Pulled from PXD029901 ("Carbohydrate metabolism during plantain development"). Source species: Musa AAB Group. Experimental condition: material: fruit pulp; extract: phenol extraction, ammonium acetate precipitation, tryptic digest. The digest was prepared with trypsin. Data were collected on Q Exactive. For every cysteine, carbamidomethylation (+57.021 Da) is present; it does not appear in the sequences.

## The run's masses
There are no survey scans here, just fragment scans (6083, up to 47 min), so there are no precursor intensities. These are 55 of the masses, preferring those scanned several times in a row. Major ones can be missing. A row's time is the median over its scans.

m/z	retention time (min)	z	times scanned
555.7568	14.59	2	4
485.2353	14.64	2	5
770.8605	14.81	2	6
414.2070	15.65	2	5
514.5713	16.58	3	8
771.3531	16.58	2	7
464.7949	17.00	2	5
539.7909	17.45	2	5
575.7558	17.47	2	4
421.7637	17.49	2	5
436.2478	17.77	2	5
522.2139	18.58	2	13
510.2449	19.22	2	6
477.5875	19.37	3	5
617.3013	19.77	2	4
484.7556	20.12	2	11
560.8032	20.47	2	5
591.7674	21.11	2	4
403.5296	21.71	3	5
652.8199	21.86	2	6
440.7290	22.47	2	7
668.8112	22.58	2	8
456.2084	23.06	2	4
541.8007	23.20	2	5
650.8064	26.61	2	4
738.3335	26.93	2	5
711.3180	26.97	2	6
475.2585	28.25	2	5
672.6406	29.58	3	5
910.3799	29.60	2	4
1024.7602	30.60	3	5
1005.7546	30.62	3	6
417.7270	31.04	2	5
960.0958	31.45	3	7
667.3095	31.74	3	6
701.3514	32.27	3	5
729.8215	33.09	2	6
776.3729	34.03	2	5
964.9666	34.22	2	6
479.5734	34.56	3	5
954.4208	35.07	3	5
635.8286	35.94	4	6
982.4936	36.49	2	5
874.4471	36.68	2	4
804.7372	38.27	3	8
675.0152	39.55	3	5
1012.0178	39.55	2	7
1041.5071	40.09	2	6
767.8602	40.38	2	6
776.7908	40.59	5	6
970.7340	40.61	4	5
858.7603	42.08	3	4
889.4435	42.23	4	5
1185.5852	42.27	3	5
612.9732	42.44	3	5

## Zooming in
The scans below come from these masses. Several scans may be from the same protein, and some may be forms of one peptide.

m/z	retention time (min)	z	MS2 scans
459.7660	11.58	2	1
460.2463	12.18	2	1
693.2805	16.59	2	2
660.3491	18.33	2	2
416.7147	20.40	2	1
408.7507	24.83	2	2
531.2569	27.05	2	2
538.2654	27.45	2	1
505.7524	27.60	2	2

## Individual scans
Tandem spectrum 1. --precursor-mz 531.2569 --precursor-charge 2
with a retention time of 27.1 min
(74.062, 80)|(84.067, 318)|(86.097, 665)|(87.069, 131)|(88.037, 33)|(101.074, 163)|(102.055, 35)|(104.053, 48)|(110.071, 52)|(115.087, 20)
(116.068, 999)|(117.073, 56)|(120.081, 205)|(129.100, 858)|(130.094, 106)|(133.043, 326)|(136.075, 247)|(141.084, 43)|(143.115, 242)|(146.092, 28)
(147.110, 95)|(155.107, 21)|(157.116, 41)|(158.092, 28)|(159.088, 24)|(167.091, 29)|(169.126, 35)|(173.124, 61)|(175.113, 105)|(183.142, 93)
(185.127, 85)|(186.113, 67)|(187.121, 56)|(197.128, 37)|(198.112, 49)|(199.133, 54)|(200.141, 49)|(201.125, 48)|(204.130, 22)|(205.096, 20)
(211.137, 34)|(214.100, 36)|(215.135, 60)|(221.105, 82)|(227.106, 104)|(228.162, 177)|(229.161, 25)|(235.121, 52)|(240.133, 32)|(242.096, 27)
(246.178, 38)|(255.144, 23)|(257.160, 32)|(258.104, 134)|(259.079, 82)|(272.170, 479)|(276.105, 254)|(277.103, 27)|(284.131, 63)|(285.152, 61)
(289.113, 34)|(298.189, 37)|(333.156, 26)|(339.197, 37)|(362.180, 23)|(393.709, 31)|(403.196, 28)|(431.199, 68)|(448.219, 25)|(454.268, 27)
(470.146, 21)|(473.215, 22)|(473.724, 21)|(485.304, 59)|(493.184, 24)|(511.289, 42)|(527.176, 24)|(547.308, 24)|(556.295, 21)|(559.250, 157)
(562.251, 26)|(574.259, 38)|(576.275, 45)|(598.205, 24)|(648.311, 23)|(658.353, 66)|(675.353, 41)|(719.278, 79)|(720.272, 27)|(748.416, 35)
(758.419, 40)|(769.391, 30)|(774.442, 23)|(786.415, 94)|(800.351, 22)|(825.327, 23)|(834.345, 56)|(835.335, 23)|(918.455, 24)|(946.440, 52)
Sequence: KVPEGFQCP
Confidence in the match: 90%
Other candidates: none
Source protein: (wild Malaysian banana) hypothetical protein (GSMUA_05650.1, A0A804L9K9, Musa acuminata)
Fragment annotation:
immonium E 102.06
immonium F 120.08
immonium C(cam) 133.04
y2 276.11
b7++ 393.71
b4 454.27
b8++ 473.72
b5 511.29
b6 658.35
y6-H2O 719.28
y6-NH3 720.27
a7 758.42
b7-NH3 769.39
b7 786.42
y7 834.35
a8 918.46
b8 946.44

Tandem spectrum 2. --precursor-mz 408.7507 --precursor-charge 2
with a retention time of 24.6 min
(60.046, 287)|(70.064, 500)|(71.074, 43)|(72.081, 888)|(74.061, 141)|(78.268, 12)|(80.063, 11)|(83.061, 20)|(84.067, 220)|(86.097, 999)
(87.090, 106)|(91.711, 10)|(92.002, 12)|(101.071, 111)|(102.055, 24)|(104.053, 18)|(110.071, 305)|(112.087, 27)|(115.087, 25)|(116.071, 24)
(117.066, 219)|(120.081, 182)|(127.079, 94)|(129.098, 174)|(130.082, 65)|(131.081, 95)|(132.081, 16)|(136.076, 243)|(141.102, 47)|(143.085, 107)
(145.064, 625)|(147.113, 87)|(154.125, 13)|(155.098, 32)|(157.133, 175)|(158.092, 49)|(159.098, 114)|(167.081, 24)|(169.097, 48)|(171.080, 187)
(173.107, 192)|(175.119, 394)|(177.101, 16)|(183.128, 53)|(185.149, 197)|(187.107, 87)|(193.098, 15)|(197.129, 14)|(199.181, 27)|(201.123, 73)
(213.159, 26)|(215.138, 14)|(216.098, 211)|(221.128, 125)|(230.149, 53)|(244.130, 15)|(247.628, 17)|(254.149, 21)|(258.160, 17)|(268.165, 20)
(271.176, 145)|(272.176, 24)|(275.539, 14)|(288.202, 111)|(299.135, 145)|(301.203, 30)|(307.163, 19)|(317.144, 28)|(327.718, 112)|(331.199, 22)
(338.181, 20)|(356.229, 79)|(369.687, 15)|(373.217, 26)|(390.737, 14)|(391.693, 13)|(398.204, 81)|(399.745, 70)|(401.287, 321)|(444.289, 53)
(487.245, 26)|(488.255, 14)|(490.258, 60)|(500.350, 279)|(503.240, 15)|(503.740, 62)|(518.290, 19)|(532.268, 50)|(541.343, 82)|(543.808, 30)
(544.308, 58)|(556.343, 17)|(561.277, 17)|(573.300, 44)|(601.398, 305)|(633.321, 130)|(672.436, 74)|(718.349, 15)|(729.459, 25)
Sequence: SGATVILR
Confidence in the match: 99%
Other candidates: none
Source protein: (wild Malaysian banana) hypothetical protein (GSMUA_205940.1, A0A804I7V8, Musa acuminata)
Fragment annotation:
immonium V 72.08
immonium T 74.06
immonium L/I 86.10
immonium R-NH3 112.09
a2 117.07
y1-NH3 158.09
y1 175.12
TV internal 201.12
VI internal 213.16
b3 216.10
y2-NH3 271.18
y2 288.20
b4-H2O 299.14
y5++ 301.20
b4 317.14
y6-H2O++ 327.72
y7-H2O++ 356.23
b5-H2O 398.20
precursor-H2O++ 399.75
y3 401.29
y4 500.35
y5 601.40
y6 672.44
y7 729.46

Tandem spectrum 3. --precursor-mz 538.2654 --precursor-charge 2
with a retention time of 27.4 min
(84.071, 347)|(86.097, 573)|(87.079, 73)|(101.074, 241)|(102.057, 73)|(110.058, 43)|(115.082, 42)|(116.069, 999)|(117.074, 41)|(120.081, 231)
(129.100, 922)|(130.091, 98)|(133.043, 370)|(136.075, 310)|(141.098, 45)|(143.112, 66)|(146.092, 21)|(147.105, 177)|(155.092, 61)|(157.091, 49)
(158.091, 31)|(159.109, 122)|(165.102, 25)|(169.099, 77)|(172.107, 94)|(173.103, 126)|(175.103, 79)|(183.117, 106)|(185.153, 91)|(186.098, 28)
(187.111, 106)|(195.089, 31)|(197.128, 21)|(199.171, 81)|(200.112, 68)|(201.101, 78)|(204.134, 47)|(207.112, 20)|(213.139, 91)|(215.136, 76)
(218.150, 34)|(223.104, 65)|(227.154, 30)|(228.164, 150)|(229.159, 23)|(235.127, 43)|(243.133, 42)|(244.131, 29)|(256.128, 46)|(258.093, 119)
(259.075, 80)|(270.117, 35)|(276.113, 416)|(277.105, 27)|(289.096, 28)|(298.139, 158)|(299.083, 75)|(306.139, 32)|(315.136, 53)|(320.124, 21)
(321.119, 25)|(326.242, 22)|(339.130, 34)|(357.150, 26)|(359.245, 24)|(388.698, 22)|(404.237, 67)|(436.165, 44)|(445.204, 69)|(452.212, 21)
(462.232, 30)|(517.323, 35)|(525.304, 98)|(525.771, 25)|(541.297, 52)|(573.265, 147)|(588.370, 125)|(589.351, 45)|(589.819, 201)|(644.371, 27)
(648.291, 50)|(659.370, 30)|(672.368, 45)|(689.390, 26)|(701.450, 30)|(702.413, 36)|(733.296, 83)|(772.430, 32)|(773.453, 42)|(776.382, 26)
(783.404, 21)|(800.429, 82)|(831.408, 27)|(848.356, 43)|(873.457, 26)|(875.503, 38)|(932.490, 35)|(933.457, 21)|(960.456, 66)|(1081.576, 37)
Sequence: KVPAEFQCP
Confidence in the match: 99%
Other candidates: none
Source protein: a variant or close relative of (wild Malaysian banana) hypothetical protein (GSMUA_05650.1, A0A804L9K9, Musa acuminata)
Fragment annotation:
y1 116.07
y1 iso1 117.07
immonium F 120.08
immonium C(cam) 133.04
b5 525.30
a6 644.37
b6 672.37
y6-H2O 733.30
a7 772.43
b7-NH3 783.40
b7 800.43
y7 848.36
b8 960.46

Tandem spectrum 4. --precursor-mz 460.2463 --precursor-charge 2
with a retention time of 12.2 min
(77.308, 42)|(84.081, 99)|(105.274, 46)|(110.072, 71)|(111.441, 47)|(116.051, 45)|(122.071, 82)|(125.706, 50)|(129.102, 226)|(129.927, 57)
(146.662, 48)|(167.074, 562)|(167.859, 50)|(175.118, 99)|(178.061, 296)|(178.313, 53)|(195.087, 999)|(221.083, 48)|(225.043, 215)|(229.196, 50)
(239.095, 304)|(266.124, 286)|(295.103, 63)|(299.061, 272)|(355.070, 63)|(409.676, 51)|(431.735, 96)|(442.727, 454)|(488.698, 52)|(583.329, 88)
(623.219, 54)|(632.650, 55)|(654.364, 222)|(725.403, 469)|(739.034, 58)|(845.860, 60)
Sequence: GHAASAHLR
Confidence in the match: 99%
Other candidates: none
Source protein: (wild Malaysian banana) hypothetical protein (GSMUA_205940.1, A0A804I7V8, Musa acuminata)
Fragment annotation:
immonium H 110.07
y1 175.12
b2 195.09
b3 266.12
y8++ 431.74
y5 583.33
y6 654.36
y7 725.40

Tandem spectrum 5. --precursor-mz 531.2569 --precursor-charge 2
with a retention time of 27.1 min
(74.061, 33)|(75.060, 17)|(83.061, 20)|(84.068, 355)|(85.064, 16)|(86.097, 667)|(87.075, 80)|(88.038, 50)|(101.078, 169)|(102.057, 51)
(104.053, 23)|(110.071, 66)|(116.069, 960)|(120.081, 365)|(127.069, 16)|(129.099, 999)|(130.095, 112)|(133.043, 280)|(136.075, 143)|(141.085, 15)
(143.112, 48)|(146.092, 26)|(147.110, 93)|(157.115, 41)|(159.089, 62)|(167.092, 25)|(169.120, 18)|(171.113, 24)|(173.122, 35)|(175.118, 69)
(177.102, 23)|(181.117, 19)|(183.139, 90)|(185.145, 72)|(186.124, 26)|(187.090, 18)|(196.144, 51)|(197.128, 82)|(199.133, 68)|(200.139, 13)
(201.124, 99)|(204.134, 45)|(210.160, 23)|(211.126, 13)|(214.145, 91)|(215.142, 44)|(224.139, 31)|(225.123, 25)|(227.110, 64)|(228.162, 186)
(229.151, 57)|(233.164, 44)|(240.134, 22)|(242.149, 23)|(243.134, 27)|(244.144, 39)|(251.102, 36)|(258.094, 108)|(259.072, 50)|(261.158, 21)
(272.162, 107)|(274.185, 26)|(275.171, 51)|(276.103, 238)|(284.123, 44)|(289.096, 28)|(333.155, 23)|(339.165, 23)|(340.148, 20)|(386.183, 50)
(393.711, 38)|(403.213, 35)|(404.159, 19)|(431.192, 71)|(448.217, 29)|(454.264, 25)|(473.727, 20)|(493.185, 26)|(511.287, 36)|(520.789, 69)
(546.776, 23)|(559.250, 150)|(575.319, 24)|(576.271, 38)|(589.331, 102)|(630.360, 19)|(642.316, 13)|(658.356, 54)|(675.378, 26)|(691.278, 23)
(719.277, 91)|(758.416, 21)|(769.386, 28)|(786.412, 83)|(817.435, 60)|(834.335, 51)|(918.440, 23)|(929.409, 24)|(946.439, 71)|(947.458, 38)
The same precursor as scan 1 and at about the same time. Recurring here: scan 1's b5, b6, b7, b7++, b8, b8++, y2 and y7.
Sequence: KVPEGFQCP
Confidence in the match: 99%
Other candidates: none
Source protein: (wild Malaysian banana) hypothetical protein (GSMUA_05650.1, A0A804L9K9, Musa acuminata)
Fragment annotation:
y1 116.07
immonium F 120.08
immonium C(cam) 133.04
b2-H2O 210.16
y2 276.10
PEG internal 284.12
GFQ internal 333.16
b7++ 393.71
y3 404.16
PEGF internal 431.19
b4 454.26
b8++ 473.73
GFQC internal 493.19
b5 511.29
PEGFQ internal 559.25
a6 630.36
b6 658.36
y6-H2O 719.28
a7 758.42
b7-NH3 769.39
b7 786.41
y7 834.34
b8-NH3 929.41
b8 946.44

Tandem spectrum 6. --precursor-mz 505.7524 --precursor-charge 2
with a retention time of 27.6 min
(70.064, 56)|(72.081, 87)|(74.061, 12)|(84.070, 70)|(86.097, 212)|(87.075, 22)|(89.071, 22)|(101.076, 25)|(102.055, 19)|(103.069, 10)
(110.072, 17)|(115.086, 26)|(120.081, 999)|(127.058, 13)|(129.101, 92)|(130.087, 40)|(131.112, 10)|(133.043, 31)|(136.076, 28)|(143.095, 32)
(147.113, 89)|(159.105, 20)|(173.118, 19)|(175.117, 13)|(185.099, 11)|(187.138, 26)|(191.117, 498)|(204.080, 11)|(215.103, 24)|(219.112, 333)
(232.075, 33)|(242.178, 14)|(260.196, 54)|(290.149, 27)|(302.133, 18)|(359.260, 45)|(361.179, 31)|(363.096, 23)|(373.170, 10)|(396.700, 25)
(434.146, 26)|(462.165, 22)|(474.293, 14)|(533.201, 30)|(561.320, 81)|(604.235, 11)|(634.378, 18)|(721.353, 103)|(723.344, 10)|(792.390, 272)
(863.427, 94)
Sequence: FAACSDVLK
Confidence in the match: 99%
Other candidates: none
Source protein: (wild Malaysian banana) hypothetical protein (GSMUA_05650.1, A0A804L9K9, Musa acuminata)
Fragment annotation:
immonium V 72.08
immonium L/I 86.10
immonium F 120.08
y1-H2O 129.10
y1-NH3 130.09
immonium C(cam) 133.04
y1 147.11
a2 191.12
AC-CO internal 204.08
DV internal 215.10
b2 219.11
AC internal 232.08
y2 260.20
b3 290.15
SDV internal 302.13
y3 359.26
y6++ 361.18
CSD internal 363.10
y7++ 396.70
CSDV internal 462.17
y4 474.29
y5 561.32
y6 721.35
y7 792.39
y8 863.43

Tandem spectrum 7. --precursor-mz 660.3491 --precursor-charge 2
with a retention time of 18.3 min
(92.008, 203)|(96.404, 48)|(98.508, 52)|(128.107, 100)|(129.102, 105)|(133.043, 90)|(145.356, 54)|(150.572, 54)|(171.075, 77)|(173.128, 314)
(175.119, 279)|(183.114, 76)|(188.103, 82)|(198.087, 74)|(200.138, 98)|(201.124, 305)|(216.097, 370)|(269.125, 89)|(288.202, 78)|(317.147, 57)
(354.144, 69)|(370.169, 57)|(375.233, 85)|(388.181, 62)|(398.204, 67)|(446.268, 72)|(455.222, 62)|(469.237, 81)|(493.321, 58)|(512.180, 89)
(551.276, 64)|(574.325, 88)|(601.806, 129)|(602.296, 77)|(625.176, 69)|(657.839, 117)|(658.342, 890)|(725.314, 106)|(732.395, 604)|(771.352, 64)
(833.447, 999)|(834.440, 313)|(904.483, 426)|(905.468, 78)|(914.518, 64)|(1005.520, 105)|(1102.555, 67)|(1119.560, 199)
Sequence: VTNTATGTQATVR
Confidence in the match: 99%
Other candidates: none
Source protein: (wild Malaysian banana) hypothetical protein (GSMUA_149340.1, A0A804JC29, Musa acuminata)
Fragment annotation:
a2 173.13
y1 175.12
b2-H2O 183.11
TN-CO internal 188.10
TN-H2O internal 198.09
b2 201.12
TN internal 216.10
y3 375.23
TNTA internal 388.18
b4-H2O 398.20
y4 446.27
b5-H2O 469.24
y11-H2O++ 551.28
y5 574.33
y12-H2O++ 601.81
y12-NH3++ 602.30
y6-NH3 658.34
y7 732.40
y8 833.45
y9 904.48
y10 1005.52
y11-NH3 1102.56
y11 1119.56

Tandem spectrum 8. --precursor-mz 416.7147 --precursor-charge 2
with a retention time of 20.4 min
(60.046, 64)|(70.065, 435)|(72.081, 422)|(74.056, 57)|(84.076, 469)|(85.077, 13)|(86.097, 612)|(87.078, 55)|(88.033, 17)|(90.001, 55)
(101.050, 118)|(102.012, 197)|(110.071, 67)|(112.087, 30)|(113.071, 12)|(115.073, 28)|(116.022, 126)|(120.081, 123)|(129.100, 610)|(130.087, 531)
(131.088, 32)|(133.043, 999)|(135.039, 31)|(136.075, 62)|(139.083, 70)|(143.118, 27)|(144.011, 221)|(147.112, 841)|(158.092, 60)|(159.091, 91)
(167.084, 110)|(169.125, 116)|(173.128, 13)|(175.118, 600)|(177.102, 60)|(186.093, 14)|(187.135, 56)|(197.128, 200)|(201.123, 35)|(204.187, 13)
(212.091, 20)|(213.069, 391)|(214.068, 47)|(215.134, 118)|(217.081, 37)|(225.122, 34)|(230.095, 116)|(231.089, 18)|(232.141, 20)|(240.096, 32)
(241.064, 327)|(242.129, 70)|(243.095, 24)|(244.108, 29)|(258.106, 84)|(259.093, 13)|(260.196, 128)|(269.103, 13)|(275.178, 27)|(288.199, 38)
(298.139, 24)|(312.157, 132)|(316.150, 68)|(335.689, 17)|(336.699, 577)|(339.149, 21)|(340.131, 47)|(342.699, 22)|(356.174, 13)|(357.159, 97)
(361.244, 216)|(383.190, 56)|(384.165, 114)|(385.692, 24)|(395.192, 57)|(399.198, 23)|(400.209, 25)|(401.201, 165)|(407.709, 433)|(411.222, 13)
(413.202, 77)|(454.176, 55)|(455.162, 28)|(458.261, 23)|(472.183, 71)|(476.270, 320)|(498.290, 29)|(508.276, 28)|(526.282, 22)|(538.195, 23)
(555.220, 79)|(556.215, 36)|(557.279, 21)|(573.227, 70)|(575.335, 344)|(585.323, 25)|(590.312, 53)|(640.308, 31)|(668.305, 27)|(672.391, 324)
Sequence: CPVDTLK
Confidence in the match: 99%
Other candidates: none
Source protein: (wild Malaysian banana) hypothetical protein (GSMUA_05650.1, A0A804L9K9, Musa acuminata)
Fragment annotation:
immonium P 70.07
immonium V 72.08
immonium L/I 86.10
y1-H2O 129.10
y1-NH3 130.09
a1 133.04
y1 147.11
PV internal 197.13
DT internal 217.08
a2 230.10
y2 260.20
VDT-H2O internal 298.14
PVD internal 312.16
VDT internal 316.15
y6++ 336.70
b3-H2O 339.15
b3 357.16
y3 361.24
precursor-H2O++ 407.71
PVDT internal 413.20
b4-H2O 454.18
y4-H2O 458.26
b4 472.18
y4 476.27
PVDTL internal 526.28
b5-H2O 555.22
b5 573.23
y5 575.34
b6-H2O 668.31
y6 672.39

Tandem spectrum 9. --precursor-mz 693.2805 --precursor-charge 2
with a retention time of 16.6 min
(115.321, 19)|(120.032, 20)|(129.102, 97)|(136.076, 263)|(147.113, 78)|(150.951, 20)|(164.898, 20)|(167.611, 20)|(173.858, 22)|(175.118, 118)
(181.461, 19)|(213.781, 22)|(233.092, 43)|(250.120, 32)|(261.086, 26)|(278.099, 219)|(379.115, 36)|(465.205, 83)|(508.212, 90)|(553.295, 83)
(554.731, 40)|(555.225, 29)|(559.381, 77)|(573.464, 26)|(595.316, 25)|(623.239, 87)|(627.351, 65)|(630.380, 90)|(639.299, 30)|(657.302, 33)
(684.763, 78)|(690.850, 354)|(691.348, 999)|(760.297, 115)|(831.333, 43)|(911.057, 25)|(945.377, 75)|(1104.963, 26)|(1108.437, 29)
Sequence: unassigned

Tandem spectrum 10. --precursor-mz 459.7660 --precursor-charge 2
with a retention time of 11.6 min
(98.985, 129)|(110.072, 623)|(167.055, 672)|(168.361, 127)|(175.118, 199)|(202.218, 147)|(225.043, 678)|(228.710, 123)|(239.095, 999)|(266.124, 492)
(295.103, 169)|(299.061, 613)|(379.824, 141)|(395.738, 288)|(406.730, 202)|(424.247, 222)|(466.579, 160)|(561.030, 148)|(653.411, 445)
Sequence: unidentified

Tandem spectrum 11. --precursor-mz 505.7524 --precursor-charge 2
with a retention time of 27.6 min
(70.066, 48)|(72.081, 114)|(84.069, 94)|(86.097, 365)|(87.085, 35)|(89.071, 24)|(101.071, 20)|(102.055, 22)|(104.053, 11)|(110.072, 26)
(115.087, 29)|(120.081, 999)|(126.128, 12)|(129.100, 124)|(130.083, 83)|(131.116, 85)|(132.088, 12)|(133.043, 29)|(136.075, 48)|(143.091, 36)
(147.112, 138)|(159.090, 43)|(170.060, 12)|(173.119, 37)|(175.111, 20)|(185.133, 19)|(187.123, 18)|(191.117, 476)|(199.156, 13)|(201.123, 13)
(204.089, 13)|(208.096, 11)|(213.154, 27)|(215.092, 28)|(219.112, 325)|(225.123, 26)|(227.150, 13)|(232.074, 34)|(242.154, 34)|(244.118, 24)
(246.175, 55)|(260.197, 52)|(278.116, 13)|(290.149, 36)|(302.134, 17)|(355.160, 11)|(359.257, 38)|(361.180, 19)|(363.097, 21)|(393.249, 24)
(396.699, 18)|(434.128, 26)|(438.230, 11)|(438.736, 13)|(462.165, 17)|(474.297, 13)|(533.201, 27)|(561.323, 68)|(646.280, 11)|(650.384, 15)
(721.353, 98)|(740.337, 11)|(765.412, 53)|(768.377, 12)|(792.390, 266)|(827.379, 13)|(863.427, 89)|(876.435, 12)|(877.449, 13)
The same precursor as scan 6 and at about the same time. Shared peaks include scan 6's y1, y2, y5, y6, y6++, y7, y7++ and y8.
Sequence: FAACSDVLK
Confidence in the match: 99%
Other candidates: none
Source protein: (wild Malaysian banana) hypothetical protein (GSMUA_05650.1, A0A804L9K9, Musa acuminata)
Fragment annotation:
immonium V 72.08
immonium L/I 86.10
immonium F 120.08
immonium C(cam) 133.04
y1 147.11
a2 191.12
b2 219.11
AC internal 232.07
y2 260.20
b3 290.15
SDV internal 302.13
y6++ 361.18
CSD internal 363.10
y7++ 396.70
CSDV internal 462.17
y5 561.32
y6 721.35
y7 792.39
y8 863.43

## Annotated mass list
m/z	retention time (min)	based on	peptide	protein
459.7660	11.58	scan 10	unknown	-
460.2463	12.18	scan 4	GHAASAHLR	(wild Malaysian banana) hypothetical protein (A0A804I7V8)
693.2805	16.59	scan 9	unknown	-
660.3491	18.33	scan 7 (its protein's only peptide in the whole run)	VTNTATGTQATVR	(wild Malaysian banana) hypothetical protein (A0A804JC29) (rests on one peptide)
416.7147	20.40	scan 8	CPVDTLK	(wild Malaysian banana) hypothetical protein (A0A804L9K9)
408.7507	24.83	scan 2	SGATVILR	(wild Malaysian banana) hypothetical protein (A0A804I7V8)
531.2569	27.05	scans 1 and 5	KVPEGFQCP	(wild Malaysian banana) hypothetical protein (A0A804L9K9)
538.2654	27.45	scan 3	KVPAEFQCP	a variant or close relative of (wild Malaysian banana) hypothetical protein (A0A804L9K9)
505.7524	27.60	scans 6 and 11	FAACSDVLK	(wild Malaysian banana) hypothetical protein (A0A804L9K9)

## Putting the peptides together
- Scans 1, 3, 5, 6, 8 and 11: 4 peptides of (wild Malaysian banana) hypothetical protein (GSMUA_05650.1, A0A804L9K9, Musa acuminata) or of its close relatives.
- Scans 2 and 4: 2 peptides of (wild Malaysian banana) hypothetical protein (GSMUA_205940.1, A0A804I7V8, Musa acuminata). These scans cover residues 51-59 and 89-96 of its 146 residues.